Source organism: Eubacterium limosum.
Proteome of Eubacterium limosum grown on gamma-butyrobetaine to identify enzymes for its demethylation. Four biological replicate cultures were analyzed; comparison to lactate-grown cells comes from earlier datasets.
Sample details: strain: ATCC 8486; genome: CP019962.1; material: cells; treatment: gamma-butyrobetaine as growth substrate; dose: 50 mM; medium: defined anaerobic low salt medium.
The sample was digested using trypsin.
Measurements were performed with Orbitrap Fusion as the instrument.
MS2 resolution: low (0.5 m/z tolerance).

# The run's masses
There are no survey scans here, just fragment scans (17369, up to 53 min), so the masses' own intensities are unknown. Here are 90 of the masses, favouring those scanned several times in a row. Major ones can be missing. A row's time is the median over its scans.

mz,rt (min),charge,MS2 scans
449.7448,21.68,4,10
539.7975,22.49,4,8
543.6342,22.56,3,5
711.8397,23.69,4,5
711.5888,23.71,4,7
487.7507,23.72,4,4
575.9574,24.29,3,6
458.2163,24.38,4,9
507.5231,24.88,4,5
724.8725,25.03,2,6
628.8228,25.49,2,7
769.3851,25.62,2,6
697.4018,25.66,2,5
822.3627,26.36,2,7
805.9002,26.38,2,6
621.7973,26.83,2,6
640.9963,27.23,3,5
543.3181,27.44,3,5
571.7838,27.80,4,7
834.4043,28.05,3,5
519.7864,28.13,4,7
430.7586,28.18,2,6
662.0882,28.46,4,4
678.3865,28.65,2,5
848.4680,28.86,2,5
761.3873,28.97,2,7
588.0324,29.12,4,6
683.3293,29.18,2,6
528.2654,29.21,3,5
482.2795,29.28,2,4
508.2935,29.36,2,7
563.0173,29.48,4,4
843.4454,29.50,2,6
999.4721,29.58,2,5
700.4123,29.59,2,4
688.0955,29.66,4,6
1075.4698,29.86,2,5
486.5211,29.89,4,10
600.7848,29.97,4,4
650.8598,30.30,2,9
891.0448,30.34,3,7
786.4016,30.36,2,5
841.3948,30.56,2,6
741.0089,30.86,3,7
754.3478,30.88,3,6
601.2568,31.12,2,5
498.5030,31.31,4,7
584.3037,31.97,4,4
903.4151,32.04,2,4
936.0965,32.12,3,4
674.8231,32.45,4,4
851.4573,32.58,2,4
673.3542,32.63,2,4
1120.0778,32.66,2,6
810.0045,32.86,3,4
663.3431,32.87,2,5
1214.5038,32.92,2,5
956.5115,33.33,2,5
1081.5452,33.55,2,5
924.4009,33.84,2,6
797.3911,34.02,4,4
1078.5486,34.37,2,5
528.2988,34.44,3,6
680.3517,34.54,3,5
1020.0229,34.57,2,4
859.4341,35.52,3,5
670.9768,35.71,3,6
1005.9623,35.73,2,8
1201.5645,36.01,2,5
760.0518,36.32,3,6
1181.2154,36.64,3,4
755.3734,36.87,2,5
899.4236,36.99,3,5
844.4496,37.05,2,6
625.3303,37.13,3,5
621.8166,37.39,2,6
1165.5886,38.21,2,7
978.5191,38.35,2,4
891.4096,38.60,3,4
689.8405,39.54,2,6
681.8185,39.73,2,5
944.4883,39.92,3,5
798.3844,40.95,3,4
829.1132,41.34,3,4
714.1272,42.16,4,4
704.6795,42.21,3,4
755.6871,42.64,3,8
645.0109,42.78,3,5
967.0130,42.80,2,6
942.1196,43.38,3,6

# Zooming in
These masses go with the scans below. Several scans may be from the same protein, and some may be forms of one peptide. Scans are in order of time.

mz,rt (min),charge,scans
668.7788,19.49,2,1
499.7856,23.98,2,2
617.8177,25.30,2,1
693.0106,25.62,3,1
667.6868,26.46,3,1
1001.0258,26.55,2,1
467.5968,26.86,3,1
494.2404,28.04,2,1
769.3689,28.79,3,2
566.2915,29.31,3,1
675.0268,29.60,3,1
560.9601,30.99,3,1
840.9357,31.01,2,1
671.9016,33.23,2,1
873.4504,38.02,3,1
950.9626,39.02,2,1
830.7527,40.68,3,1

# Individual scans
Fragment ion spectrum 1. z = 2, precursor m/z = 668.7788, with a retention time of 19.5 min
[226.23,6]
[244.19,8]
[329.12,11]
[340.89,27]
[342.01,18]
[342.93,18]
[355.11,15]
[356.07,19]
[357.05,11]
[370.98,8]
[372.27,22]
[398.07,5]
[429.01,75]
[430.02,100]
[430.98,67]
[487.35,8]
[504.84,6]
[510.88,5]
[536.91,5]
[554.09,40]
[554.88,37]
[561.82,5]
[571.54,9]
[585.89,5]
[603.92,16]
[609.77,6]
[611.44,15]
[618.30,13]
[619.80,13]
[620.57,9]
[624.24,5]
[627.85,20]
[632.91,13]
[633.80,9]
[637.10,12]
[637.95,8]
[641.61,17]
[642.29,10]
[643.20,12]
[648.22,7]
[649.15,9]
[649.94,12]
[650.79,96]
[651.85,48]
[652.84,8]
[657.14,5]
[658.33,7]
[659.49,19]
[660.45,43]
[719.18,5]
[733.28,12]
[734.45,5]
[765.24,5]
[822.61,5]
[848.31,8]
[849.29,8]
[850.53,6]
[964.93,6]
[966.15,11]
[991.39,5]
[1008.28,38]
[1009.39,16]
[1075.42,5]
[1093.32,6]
Fragment annotation: 244.19 (y2 +PK) | 372.27 (y3 +K) | 487.35 (y4 +D) | 618.30 (y5 +M) | 733.28 (y6 +D) | 848.31 (y7 +D) | 1008.28 (y8 +C[Carbamidomethyl]) | 504.84 (y8^2) | 554.09 (y9^2 +V) | 329.12 (b3 +NDV) | 719.18 (b6 +C[Carbamidomethyl]DD) | 1093.32 (b9 +MDK) | 226.23 (y2-H2O) | 355.11 (y3-NH3) | 991.39 (y8-NH3) | 1075.42 (b9-H2O) | 734.45 (y6 13C) | 1009.39 (y8 13C)
Match: NDVC[Carbamidomethyl]DDMDKPK
Confidence: near certain, 99%
Source protein: FAD-binding oxidoreductase (B2M23_12015, A0AAC9QUX5)

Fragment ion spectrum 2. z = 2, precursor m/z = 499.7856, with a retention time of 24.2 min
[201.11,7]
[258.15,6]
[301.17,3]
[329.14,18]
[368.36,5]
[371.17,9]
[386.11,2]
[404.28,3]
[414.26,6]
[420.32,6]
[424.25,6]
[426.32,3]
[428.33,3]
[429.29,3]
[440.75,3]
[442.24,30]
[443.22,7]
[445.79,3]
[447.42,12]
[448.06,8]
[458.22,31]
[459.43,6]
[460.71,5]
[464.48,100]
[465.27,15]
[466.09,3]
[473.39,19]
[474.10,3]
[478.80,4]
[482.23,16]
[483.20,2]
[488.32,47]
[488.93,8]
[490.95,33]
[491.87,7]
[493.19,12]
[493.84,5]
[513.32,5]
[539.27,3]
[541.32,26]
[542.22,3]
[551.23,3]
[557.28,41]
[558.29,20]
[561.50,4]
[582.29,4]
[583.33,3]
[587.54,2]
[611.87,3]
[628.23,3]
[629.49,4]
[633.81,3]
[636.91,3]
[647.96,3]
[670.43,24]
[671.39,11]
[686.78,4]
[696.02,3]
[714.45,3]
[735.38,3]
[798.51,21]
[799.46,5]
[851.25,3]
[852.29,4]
Fragment annotation: 371.17 (y3 +PVR) | 458.22 (y4 +S) | 557.28 (y5 +V) | 670.43 (y6 +I) | 798.51 (y8 +GA) | 464.48 (y9^2 +E) | 201.11 (b2 +AE) | 258.15 (b3 +G) | 329.14 (b4 +A) | 442.24 (b5 +I) | 541.32 (b6 +V) | 628.23 (b7 +S) | 424.25 (b5-H2O) | 301.17 (a4) | 414.26 (a5) | 513.32 (a6) | 490.95 (prec-H2O^2) | 443.22 (b5 13C) | 542.22 (b6 13C) | 558.29 (y5 13C) | 671.39 (y6 13C) | 799.46 (y8 13C)
Match: AEGAIVSPVR
Confidence: near certain, 99%
Source protein: Transcriptional regulator (B2M23_17140, A0AAC9W4H9)

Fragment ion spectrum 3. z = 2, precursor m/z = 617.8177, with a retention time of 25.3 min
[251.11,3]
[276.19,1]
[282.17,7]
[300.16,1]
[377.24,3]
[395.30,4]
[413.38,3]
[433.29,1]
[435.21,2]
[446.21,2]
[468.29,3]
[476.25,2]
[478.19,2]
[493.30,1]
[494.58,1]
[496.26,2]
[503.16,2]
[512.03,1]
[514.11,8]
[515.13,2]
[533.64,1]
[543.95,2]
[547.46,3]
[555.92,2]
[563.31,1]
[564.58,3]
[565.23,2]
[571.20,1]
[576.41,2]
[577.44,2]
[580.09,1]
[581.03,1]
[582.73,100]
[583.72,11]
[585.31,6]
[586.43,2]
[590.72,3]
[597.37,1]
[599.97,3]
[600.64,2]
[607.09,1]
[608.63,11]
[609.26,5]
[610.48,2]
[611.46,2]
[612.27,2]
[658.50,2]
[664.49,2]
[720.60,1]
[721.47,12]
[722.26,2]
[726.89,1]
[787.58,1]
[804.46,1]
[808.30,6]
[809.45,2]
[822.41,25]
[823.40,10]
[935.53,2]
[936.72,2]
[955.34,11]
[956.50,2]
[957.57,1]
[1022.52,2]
Fragment annotation: 577.44 (y5) | 721.47 (y7 +GS) | 822.41 (y8 +T) | 468.29 (y9^2 +L) | 413.38 (b4) | 282.17 (b3-H2O) | 395.30 (b4-H2O) | 608.63 (prec-H2O^2) | 823.40 (y8 13C)
Match: DPSLTGSTSLTR
Confidence: near certain, 99%
Source protein: Transporter (B2M23_03315, A0AAC9QS36)

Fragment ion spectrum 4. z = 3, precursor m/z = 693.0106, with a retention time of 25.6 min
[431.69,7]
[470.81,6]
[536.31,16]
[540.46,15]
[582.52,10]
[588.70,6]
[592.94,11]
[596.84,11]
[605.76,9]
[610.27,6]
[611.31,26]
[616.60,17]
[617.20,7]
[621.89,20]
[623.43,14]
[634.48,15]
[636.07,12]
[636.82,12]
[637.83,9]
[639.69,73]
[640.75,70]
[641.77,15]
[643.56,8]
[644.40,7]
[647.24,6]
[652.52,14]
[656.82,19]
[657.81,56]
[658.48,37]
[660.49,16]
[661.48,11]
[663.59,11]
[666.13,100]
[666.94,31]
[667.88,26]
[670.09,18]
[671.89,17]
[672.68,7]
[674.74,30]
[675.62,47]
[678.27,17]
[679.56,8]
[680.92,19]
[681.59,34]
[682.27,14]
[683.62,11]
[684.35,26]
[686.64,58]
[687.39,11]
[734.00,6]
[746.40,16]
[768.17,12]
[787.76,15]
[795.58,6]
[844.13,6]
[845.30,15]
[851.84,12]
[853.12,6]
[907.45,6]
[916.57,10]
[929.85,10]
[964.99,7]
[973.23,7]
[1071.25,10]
Fragment annotation: no ion series assigned
Match: no confident match

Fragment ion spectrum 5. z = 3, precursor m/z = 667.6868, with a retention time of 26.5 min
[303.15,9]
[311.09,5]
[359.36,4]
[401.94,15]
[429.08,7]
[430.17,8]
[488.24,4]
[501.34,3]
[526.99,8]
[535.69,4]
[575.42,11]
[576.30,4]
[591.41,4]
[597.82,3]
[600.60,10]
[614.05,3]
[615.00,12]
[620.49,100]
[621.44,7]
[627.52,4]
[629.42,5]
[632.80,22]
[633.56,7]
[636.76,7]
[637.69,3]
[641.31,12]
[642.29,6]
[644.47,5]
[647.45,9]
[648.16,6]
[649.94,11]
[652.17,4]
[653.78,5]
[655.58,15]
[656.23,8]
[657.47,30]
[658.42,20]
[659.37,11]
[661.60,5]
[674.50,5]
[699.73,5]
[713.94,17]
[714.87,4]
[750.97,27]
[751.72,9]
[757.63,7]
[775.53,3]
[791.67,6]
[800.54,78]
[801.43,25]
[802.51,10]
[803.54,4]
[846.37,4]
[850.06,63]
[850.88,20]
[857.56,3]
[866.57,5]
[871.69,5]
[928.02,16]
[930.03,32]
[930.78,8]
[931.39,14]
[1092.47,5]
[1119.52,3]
Fragment annotation: 359.36 (y3 +VLK) | 488.24 (y4 +E) | 575.42 (y5 +S) | 674.50 (y6 +V) | 931.39 (y8 +EQ) | 1119.52 (y10 +ST) | 750.97 (y13^2 +RPQ) | 800.54 (y14^2 +V) | 850.06 (y15^2 +V) | 930.03 (y16^2 +C[Carbamidomethyl]) | 620.49 (y16^3) | 303.15 (b3 +AAC[Carbamidomethyl]) | 501.34 (b5 +VV) | 657.47 (b6 +R) | 600.60 (b11^2) | 713.94 (b13^2 +QV) | 757.63 (b14^2 +S) | 871.69 (b16^2 +EV) | 928.02 (b17^2 +L) | 526.99 (b10-H2O^2) | 655.58 (b12-H2O^2) | 576.30 (y5 13C)
Match: AAC[Carbamidomethyl]VVRPQSTEQVSEVLK
Confidence: near certain, 99%
Source protein: FAD-binding oxidoreductase (B2M23_12015, A0AAC9QUX5)

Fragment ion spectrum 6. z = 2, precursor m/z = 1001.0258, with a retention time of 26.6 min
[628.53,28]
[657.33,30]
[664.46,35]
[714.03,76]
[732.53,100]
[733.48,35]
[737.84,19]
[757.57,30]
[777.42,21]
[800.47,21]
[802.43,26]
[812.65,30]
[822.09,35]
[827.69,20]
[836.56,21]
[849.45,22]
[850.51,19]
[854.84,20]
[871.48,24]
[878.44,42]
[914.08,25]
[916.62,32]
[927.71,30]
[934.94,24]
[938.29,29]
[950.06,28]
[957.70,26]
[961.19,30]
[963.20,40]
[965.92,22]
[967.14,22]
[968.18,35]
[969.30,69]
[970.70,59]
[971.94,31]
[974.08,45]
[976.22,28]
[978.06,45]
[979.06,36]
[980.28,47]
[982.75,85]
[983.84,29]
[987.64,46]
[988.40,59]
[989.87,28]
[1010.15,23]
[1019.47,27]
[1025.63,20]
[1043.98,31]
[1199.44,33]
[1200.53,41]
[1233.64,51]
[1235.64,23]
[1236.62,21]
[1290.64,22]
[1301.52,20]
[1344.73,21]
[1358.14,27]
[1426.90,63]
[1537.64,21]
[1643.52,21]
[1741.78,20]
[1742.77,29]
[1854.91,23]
Same neutral mass as scan 5, in a different charge state and at about the same time. Recurring here: scan 5's b6, b13^2, b16^2 and y14^2.
Fragment annotation: 802.43 (y7) | 1344.73 (y12) | 800.47 (y14^2 +VR) | 657.33 (b6) | 969.30 (b9 +PQS) | 1199.44 (b11 +TE) | 664.46 (b12^2 +Q) | 714.03 (b13^2 +V) | 822.09 (b15^2 +SE) | 1741.78 (b16 +V) | 871.48 (b16^2) | 1854.91 (b17 +L)
Match: AAC[Carbamidomethyl]VVRPQSTEQVSEVLK
Confidence: near certain, 99%
Source protein: FAD-binding oxidoreductase (B2M23_12015, A0AAC9QUX5)

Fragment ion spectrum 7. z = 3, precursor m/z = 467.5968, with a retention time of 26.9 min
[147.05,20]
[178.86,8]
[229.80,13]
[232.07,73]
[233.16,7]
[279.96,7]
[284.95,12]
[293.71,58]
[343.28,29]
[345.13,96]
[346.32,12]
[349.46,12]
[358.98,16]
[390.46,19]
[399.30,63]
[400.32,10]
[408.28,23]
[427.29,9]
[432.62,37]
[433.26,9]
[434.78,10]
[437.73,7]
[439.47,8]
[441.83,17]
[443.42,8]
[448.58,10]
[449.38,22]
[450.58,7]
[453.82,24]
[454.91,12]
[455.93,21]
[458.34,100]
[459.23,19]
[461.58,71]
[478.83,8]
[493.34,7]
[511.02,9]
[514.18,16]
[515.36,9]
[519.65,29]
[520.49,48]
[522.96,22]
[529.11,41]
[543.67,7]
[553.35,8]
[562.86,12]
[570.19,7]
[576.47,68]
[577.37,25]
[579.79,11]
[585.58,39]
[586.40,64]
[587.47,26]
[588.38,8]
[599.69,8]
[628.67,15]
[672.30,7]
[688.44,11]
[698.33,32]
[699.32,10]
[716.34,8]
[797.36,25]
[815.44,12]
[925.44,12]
Fragment annotation: 232.07 (y2 +GR) | 345.13 (y3 +L) | 458.34 (y4 +I) | 229.80 (y4^2) | 586.40 (y5 +Q) | 293.71 (y5^2) | 579.79 (y10^2) | 716.34 (b6) | 358.98 (b6^2) | 815.44 (b7 +V) | 529.11 (b9^2 +QI) | 585.58 (b10^2 +L) | 570.19 (b5-NH3) | 576.47 (b10-H2O^2) | 343.28 (y6^2 or a3) | 461.58 (prec-H2O^3) | 459.23 (y4 13C)
Match: ELKDTEVQILGR
Confidence: near certain, 99%
Source protein: LexA repressor (lexA, A0AAC9QWZ5)

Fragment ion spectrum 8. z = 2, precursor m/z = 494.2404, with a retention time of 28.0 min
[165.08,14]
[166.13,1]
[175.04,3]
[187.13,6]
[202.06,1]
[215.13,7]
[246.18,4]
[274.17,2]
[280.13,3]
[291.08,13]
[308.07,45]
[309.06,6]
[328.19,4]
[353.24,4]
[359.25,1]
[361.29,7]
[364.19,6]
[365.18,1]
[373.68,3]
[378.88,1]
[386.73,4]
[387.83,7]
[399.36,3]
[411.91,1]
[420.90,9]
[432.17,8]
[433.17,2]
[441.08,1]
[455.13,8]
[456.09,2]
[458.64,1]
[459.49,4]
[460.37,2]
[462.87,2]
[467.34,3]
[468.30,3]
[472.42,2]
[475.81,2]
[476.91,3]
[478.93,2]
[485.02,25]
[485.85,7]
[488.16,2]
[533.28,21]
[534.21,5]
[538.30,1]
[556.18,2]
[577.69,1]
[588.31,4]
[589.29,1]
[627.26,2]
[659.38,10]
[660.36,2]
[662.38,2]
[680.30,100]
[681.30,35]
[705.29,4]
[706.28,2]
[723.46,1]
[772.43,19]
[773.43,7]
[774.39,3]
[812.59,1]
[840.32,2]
Fragment annotation: 175.04 (y1 +R) | 274.17 (y2 +V) | 361.29 (y3 +S) | 432.17 (y4 +A) | 533.28 (y5 +T) | 680.30 (y6 +F) | 840.32 (y7 +C[Carbamidomethyl]) | 420.90 (y7^2) | 308.07 (b2 +FC[Carbamidomethyl]) | 455.13 (b3 +F) | 556.18 (b4 +T) | 627.26 (b5 +A) | 291.08 (b2-NH3) | 280.13 (a2) | 485.02 (prec-H2O^2) | 433.17 (y4 13C) | 456.09 (b3 13C) | 534.21 (y5 13C) | 681.30 (y6 13C)
Match: FC[Carbamidomethyl]FTASVR
Confidence: near certain, 99%
Source protein: Transporter (B2M23_03315, A0AAC9QS36)

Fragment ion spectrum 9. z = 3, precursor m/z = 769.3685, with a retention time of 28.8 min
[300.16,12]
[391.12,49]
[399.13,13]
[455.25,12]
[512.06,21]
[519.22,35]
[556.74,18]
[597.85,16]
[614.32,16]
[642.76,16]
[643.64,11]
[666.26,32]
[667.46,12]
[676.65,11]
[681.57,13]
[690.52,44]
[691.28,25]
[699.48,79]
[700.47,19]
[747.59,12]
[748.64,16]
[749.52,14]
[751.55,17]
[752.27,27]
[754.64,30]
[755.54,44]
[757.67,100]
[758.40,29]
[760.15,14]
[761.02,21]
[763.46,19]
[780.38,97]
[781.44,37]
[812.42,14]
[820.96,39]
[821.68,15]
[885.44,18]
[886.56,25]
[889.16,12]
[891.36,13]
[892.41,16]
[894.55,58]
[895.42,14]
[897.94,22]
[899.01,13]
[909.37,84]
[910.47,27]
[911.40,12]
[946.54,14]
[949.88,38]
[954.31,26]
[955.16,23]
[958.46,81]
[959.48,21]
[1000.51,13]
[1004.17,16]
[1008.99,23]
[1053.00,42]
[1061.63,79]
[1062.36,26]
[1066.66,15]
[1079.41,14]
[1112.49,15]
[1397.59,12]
Fragment annotation: 391.12 (y3 +TDR) | 519.22 (y4 +Q) | 666.26 (y5 +F) | 780.38 (y6 +N) | 909.37 (y7 +E) | 455.25 (y7^2) | 1079.41 (y9 +GL) | 597.85 (y10^2 +D) | 897.94 (y15^2) | 954.31 (y16^2 +I) | 1004.17 (y17^2 +V) | 1061.63 (y18^2 +D) | 300.16 (b3 +AID) | 399.13 (b4 +V) | 1112.49 (b10) | 556.74 (b10^2) | 614.32 (b11^2 +D) | 642.76 (b12^2 +G) | 1397.59 (b13 +L) | 699.48 (b13^2) | 820.96 (b15^2 +EN) | 894.55 (b16^2 +F) | 958.46 (b17^2 +Q) | 1008.99 (b18^2 +T) | 1066.66 (b19^2 +D) | 891.36 (y7-H2O) | 690.52 (b13-H2O^2) | 885.44 (b16-H2O^2) | 763.46 (prec-H2O^3) | 781.44 (y6 13C) | 910.47 (y7 13C)
Match: AIDVINKDNEDGLENFQTDR
Confidence: near certain, 99%
Source protein: LexA repressor (lexA, A0AAC9QWZ5)

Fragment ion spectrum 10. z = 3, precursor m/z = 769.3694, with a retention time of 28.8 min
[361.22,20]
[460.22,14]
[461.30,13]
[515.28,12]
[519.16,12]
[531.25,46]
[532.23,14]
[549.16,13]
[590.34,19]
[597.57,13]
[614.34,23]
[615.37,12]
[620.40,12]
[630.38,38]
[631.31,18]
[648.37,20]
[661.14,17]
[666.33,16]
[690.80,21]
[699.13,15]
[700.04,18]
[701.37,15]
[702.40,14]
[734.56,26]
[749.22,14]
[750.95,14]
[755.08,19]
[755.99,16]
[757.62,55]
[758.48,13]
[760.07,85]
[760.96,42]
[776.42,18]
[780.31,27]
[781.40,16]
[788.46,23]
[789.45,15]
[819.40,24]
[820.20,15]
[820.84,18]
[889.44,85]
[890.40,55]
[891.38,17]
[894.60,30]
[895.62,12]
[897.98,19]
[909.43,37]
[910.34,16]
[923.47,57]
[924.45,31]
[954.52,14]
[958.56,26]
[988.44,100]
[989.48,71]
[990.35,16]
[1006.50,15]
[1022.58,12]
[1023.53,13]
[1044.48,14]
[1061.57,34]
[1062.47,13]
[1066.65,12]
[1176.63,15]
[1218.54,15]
Same precursor as scan 9 and at about the same time. Shared peaks include scan 9's b19^2, y4, y5, y6, y7, y15^2, y16^2 and y18^2.
Fragment annotation: 519.16 (y4) | 666.33 (y5 +F) | 780.31 (y6 +N) | 909.43 (y7 +E) | 1022.58 (y8 +L) | 897.98 (y15^2) | 954.52 (y16^2 +I) | 1061.57 (y18^2 +DV) | 614.34 (b11^2) | 820.84 (b15^2) | 894.60 (b16^2 +F) | 958.56 (b17^2 +Q) | 1066.65 (b19^2 +TD) | 648.37 (y5-H2O) | 781.40 (y6 13C) | 910.34 (y7 13C)
Match: AIDVINKDNEDGLENFQTDR
Confidence: near certain, 99%
Source protein: LexA repressor (lexA, A0AAC9QWZ5)

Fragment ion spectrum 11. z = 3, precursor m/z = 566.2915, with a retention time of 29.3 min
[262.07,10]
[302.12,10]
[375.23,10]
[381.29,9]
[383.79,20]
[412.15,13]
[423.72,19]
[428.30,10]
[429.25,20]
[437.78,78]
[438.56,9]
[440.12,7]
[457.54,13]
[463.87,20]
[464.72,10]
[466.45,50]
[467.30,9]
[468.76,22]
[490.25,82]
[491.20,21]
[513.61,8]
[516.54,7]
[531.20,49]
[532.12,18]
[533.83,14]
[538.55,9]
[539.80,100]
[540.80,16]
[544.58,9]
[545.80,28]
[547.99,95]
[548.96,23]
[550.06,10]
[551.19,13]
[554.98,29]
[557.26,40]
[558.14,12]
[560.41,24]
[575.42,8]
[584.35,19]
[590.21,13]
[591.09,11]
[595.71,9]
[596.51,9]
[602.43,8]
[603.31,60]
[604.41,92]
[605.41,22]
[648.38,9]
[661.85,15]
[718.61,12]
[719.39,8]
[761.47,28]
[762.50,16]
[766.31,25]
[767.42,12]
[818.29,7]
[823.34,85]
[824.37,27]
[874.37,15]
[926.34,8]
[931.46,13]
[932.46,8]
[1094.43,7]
Fragment annotation: 262.07 (y2 +SR) | 375.23 (y3 +I) | 490.25 (y4 +D) | 603.31 (y5 +I) | 766.31 (y6 +Y) | 383.79 (y6^2) | 823.34 (y7 +G) | 412.15 (y7^2) | 468.76 (y8^2 +L) | 590.21 (y10^2 +NE) | 381.29 (b6^2) | 874.37 (b7 +L) | 437.78 (b7^2) | 931.46 (b8 +G) | 466.45 (b8^2) | 1094.43 (b9 +Y) | 547.99 (b9^2) | 604.41 (b10^2 +I) | 661.85 (b11^2 +D) | 718.61 (b12^2 +I) | 560.41 (prec-H2O^3) | 491.20 (y4 13C) | 767.42 (y6 13C) | 824.37 (y7 13C) | 932.46 (b8 13C)
Match: M[Oxidation]KIENELGYIDISR
Confidence: near certain, 99%
Source protein: Alkaline-shock protein (B2M23_10070, A0AAC9W3B1)

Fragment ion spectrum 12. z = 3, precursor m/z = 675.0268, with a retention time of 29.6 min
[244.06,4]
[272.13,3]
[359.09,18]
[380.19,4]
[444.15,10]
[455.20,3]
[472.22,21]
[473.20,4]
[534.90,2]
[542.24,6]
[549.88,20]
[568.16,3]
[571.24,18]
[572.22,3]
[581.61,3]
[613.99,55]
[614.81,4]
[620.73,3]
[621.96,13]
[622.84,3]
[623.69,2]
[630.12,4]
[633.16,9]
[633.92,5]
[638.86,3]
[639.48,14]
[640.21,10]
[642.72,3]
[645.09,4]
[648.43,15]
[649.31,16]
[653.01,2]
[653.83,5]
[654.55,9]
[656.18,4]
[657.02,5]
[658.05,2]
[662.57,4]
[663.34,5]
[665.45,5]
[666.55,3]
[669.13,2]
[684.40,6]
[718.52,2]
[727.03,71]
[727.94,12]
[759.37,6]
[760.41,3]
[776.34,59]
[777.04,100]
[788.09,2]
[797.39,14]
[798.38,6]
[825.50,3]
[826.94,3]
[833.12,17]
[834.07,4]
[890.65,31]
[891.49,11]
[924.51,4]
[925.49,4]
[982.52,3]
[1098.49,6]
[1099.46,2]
Fragment annotation: 272.13 (y2 +PR) | 759.37 (y6) | 380.19 (y6^2) | 1098.49 (y9 +PQN) | 549.88 (y9^2) | 613.99 (y10^2 +K) | 727.03 (y12^2 +IL) | 776.34 (y13^2 +V) | 833.12 (y14^2 +I) | 890.65 (y15^2 +D) | 244.06 (b2 +DQ) | 359.09 (b3 +D) | 472.22 (b4 +I) | 571.24 (b5 +V) | 684.40 (b6 +I) | 797.39 (b7 +L) | 633.16 (b11^2) | 455.20 (b4-NH3) | 444.15 (a4) | 473.20 (b4 13C) | 572.22 (b5 13C) | 760.41 (y6 13C) | 798.38 (b7 13C) | 1099.46 (y9 13C)
Match: DQDIVILKPQNPNFEPR
Confidence: near certain, 99%
Source protein: LexA repressor (lexA, A0AAC9QWZ5)

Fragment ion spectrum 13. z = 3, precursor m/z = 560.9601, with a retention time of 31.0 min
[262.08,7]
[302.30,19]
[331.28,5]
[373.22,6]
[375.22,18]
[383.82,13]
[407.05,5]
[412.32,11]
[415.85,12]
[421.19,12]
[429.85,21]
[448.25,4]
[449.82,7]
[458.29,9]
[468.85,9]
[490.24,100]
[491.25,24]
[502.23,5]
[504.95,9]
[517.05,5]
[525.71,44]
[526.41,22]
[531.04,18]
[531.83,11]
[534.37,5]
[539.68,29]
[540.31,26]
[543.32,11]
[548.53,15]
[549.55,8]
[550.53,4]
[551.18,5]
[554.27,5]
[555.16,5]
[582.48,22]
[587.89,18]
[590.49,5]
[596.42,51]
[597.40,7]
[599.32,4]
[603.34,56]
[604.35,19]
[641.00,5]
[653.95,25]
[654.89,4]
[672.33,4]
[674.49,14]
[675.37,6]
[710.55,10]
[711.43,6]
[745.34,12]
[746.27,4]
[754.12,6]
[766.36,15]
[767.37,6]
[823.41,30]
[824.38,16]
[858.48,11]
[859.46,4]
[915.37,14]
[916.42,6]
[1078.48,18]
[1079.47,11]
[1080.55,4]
Against scan 11, the neutral mass is about 15.99 Da lighter. The peaks in common include scan 11's y4, y5, y6, y6^2, y7, y7^2, y8^2 and y10^2. Shifted by that mass, divided by the ion's charge: that scan's b7 to 858.48, b7^2 to 429.85, b8 to 915.37, b8^2 to 458.29, b9 to 1078.48.
Fragment annotation: 262.08 (y2 +SR) | 375.22 (y3 +I) | 490.24 (y4 +D) | 603.34 (y5 +I) | 302.30 (y5^2) | 766.36 (y6 +Y) | 383.82 (y6^2) | 823.41 (y7 +G) | 412.32 (y7^2) | 468.85 (y8^2 +L) | 590.49 (y10^2 +NE) | 373.22 (b3 +MKI) | 502.23 (b4 +E) | 745.34 (b6 +NE) | 858.48 (b7 +L) | 429.85 (b7^2) | 915.37 (b8 +G) | 458.29 (b8^2) | 1078.48 (b9 +Y) | 539.68 (b9^2) | 596.42 (b10^2 +I) | 653.95 (b11^2 +D) | 710.55 (b12^2 +I) | 599.32 (b5-NH3) | 421.19 (b7-NH3^2 or b7-H2O^2) | 491.25 (y4 13C) | 604.35 (y5 13C) | 746.27 (b6 13C) | 767.37 (y6 13C) | 824.38 (y7 13C) | 859.46 (b7 13C) | 916.42 (b8 13C) | 1079.47 (b9 13C)
Match: MKIENELGYIDISR
Confidence: near certain, 99%
Source protein: Alkaline-shock protein (B2M23_10070, A0AAC9W3B1)

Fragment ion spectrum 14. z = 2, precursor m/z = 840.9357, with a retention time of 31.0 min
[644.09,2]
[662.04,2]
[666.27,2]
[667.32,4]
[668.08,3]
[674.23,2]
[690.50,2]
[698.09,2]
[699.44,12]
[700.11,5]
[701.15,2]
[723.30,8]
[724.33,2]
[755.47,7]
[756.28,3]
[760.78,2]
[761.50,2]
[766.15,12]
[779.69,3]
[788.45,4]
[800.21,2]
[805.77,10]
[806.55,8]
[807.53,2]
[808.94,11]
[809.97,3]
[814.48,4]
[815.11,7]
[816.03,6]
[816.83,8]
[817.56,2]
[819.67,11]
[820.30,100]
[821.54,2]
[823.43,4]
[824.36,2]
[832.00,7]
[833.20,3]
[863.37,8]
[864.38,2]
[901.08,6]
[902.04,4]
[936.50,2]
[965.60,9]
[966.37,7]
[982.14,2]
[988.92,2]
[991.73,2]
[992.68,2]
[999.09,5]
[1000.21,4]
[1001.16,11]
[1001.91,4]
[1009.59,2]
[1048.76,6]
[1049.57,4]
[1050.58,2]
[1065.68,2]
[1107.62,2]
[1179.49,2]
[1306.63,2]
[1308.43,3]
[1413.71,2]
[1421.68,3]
Fragment annotation: 766.15 (y6) | 823.43 (y7 +G) | 1421.68 (y12) | 832.00 (prec-H2O^2) | 824.36 (y7 13C)
Match: MKIENELGYIDISR
Confidence: very likely, 90%
Source protein: Alkaline-shock protein (B2M23_10070, A0AAC9W3B1)

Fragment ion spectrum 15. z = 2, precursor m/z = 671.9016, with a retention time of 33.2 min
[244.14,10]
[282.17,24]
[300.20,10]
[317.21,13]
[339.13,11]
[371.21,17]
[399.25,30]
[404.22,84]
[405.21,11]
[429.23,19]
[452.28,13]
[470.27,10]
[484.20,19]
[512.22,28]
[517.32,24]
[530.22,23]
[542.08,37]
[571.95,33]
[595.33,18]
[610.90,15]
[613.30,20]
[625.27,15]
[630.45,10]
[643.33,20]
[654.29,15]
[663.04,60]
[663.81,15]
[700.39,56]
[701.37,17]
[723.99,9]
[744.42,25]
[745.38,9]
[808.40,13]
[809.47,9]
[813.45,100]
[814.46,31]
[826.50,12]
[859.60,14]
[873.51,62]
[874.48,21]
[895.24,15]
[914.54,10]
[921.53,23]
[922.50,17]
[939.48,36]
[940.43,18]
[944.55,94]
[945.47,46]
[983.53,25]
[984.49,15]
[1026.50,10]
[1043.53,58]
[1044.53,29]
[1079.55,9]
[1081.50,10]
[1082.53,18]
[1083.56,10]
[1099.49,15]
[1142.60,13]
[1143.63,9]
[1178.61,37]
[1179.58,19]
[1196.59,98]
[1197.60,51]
Fragment annotation: 317.21 (y3 +AVK) | 404.22 (y4 +S) | 517.32 (y5 +I) | 630.45 (y6 +I) | 744.42 (y7 +N) | 873.51 (y8 +E) | 944.55 (y9 +A) | 1043.53 (y10 +V) | 1142.60 (y11 +V) | 571.95 (y11^2) | 300.20 (b3 +ISV) | 399.25 (b4 +V) | 470.27 (b5 +A) | 826.50 (b8 +ENI) | 939.48 (b9 +I) | 1026.50 (b10 +S) | 1196.59 (b12 +AV) | 282.17 (b3-H2O) | 452.28 (b5-H2O) | 808.40 (b8-H2O) | 921.53 (b9-H2O) | 1079.55 (b11-H2O) | 1178.61 (b12-H2O) | 371.21 (a4) | 663.04 (prec-H2O^2) | 405.21 (y4 13C) | 745.38 (y7 13C) | 809.47 (b8-H2O 13C) | 874.48 (y8 13C) | 940.43 (b9 13C) | 945.47 (y9 13C) | 1044.53 (y10 13C) | 1143.63 (y11 13C) | 1179.58 (b12-H2O 13C) | 1197.60 (b12 13C)
Match: ISVVAENIISAVK
Confidence: near certain, 99%
Source protein: Alkaline-shock protein (B2M23_10070, A0AAC9W3B1)

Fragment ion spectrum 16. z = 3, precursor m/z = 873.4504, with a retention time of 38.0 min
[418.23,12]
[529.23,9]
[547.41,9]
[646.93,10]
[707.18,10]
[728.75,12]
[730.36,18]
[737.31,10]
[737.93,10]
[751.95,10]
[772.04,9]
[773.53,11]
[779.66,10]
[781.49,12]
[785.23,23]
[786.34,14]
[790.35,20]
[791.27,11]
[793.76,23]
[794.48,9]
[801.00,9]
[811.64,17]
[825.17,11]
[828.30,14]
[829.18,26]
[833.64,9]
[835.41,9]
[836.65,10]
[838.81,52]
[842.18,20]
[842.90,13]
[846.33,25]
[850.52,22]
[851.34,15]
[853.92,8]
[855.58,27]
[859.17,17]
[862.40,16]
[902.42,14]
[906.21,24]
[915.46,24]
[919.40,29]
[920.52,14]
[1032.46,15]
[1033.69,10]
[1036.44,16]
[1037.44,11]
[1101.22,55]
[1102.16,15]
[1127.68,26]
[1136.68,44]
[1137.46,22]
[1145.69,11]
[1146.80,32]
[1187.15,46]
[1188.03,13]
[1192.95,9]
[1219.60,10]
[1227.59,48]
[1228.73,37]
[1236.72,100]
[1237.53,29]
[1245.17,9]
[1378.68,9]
Fragment annotation: 418.23 (y4) | 547.41 (y5 +E) | 790.35 (y7 +NE) | 919.40 (y8 +E) | 1032.46 (y9 +L) | 1145.69 (y10 +L) | 646.93 (y11^2 +F) | 781.49 (y14^2 +VVA) | 737.31 (b14^2) | 793.76 (b15^2 +L) | 850.52 (b16^2 +L) | 1036.44 (b19^2 +ENE) | 1101.22 (b20^2 +E) | 1136.68 (b21^2 +A) | 1187.15 (b22^2 +T) | 1236.72 (b23^2 +V) | 902.42 (y8-NH3) | 1227.59 (b23-H2O^2) | 529.23 (b10^2 or y5-H2O) | 829.18 (b8 or y15-H2O^2) | 1127.68 (b21-H2O^2 or y10-H2O) | 791.27 (y7 13C) | 920.52 (y8 13C)
Match: KQNTANDGDIVVAFLLENEEATVK
Confidence: near certain, 99%
Source protein: LexA repressor (lexA, A0AAC9QWZ5)

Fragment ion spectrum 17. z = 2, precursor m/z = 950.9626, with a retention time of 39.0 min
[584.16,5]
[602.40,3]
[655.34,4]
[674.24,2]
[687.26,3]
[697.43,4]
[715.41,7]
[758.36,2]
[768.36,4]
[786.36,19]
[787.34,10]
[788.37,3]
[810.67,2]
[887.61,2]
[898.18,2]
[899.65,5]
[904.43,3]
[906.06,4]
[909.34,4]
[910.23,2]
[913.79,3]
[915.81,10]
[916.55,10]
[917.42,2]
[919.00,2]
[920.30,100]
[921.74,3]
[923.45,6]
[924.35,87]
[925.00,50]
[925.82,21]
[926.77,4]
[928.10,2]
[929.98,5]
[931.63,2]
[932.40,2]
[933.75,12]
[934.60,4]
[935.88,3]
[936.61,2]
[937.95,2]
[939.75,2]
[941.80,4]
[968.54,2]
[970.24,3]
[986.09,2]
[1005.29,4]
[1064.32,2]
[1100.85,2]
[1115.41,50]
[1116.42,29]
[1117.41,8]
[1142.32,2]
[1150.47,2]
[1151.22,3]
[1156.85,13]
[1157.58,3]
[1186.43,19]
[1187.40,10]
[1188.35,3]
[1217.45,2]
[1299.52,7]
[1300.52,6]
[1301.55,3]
Fragment annotation: 904.43 (y8) | 1115.41 (y11 +PGG) | 1186.43 (y12 +A) | 1299.52 (y13 +L) | 715.41 (b6) | 786.36 (b7 +A) | 1217.45 (b12) | 584.16 (b5-H2O) | 768.36 (b7-H2O) | 687.26 (a6) | 758.36 (a7) | 787.34 (b7 13C) | 1116.42 (y11 13C) | 1187.40 (y12 13C) | 1300.52 (y13 13C)
Match: ELMDILAPGGGYAFGFDK
Confidence: very likely, 90%
Source protein: Uroporphyrinogen decarboxylase (URO-D) domain-containing protein (B2M23_01895, A0AAC9W1U5)

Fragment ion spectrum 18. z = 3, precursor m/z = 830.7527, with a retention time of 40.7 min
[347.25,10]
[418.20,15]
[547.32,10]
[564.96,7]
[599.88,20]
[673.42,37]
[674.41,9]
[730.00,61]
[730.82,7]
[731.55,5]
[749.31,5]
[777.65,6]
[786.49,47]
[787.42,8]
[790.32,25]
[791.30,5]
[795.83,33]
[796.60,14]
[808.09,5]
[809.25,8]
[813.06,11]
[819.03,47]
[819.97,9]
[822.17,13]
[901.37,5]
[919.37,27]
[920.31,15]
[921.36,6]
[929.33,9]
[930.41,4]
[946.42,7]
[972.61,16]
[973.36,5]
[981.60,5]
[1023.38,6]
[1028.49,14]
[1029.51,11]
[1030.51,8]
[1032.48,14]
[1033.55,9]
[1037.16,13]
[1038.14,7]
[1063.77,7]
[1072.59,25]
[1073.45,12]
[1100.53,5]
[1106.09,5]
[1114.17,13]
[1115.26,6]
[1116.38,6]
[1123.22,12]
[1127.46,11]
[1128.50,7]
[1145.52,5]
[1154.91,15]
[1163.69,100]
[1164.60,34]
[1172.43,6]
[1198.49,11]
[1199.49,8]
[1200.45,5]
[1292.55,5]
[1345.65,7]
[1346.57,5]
Against scan 16, the neutral mass is about 128.09 Da lighter. Recurring here: scan 16's y4, y5, y7, y8, y9 and y10. Shifted by that mass, divided by the ion's charge: that scan's b14^2 to 673.42 (b13^2 here), b15^2 to 730.00 (b14^2 here), b16^2 to 786.49 (b15^2 here), b20^2 to 1037.16 (b19^2 here), b21^2 to 1072.59 (b20^2 here).
Fragment annotation: 347.25 (y3 +TVK) | 418.20 (y4 +A) | 547.32 (y5 +E) | 790.32 (y7 +NE) | 919.37 (y8 +E) | 1032.48 (y9 +L) | 1145.52 (y10 +L) | 1292.55 (y11 +F) | 981.60 (y18^2) | 929.33 (b9) | 1028.49 (b10 +V) | 1127.46 (b11 +V) | 1198.49 (b12 +A) | 599.88 (b12^2) | 673.42 (b13^2 +F) | 730.00 (b14^2 +L) | 786.49 (b15^2 +L) | 1037.16 (b19^2) | 1072.59 (b20^2 +A) | 1123.22 (b21^2 +T) | 1114.17 (b21-H2O^2) | 1163.69 (b22-H2O^2) | 972.61 (b18^2 or y18-H2O^2) | 791.30 (y7 13C) | 920.31 (y8 13C) | 930.41 (b9 13C) | 1029.51 (b10 13C) | 1033.55 (y9 13C) | 1199.49 (b12 13C)
Match: QNTANDGDIVVAFLLENEEATVK
Confidence: near certain, 99%
Source protein: LexA repressor (lexA, A0AAC9QWZ5)

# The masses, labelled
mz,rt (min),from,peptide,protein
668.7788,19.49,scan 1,NDVC[Carbamidomethyl]DDMDKPK,FAD-binding oxidoreductase (A0AAC9QUX5)
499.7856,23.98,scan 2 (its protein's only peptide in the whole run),AEGAIVSPVR,Transcriptional regulator (A0AAC9W4H9) (rests on one peptide)
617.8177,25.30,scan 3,DPSLTGSTSLTR,Transporter (A0AAC9QS36)
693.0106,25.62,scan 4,unlabelled,-
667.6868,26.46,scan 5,AAC[Carbamidomethyl]VVRPQSTEQVSEVLK,FAD-binding oxidoreductase (A0AAC9QUX5)
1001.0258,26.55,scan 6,AAC[Carbamidomethyl]VVRPQSTEQVSEVLK,FAD-binding oxidoreductase (A0AAC9QUX5)
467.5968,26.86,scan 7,ELKDTEVQILGR,lexA
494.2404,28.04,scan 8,FC[Carbamidomethyl]FTASVR,Transporter (A0AAC9QS36)
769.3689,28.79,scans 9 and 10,AIDVINKDNEDGLENFQTDR,lexA
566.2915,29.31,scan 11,M[Oxidation]KIENELGYIDISR,Alkaline-shock protein (A0AAC9W3B1)
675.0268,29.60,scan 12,DQDIVILKPQNPNFEPR,lexA
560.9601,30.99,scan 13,MKIENELGYIDISR,Alkaline-shock protein (A0AAC9W3B1)
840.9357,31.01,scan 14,MKIENELGYIDISR,Alkaline-shock protein (A0AAC9W3B1)
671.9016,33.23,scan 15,ISVVAENIISAVK,Alkaline-shock protein (A0AAC9W3B1)
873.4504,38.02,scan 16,KQNTANDGDIVVAFLLENEEATVK,lexA
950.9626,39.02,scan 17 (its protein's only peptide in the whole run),ELMDILAPGGGYAFGFDK,Uroporphyrinogen decarboxylase (URO-D) domain-containing protein (A0AAC9W1U5) (rests on one peptide)
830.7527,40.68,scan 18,QNTANDGDIVVAFLLENEEATVK,lexA

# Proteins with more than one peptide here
- Scans 1, 5 and 6: 2 peptides of FAD-binding oxidoreductase (B2M23_12015, A0AAC9QUX5). These scans cover residues 51-68 and 326-336 of its 476 residues.
- Scans 3 and 8: 2 peptides of Transporter (B2M23_03315, A0AAC9QS36). These scans cover residues 66-85 of its 227 residues.
- Scans 7, 9, 10, 12, 16 and 18: 5 peptides of LexA repressor (lexA, A0AAC9QWZ5). These scans cover residues 66-85, 149-172 and 177-205 of its 213 residues.
- Scans 11, 13, 14 and 15: 2 peptides of Alkaline-shock protein (B2M23_10070, A0AAC9W3B1). These scans cover residues 1-14 and 80-92 of its 115 residues.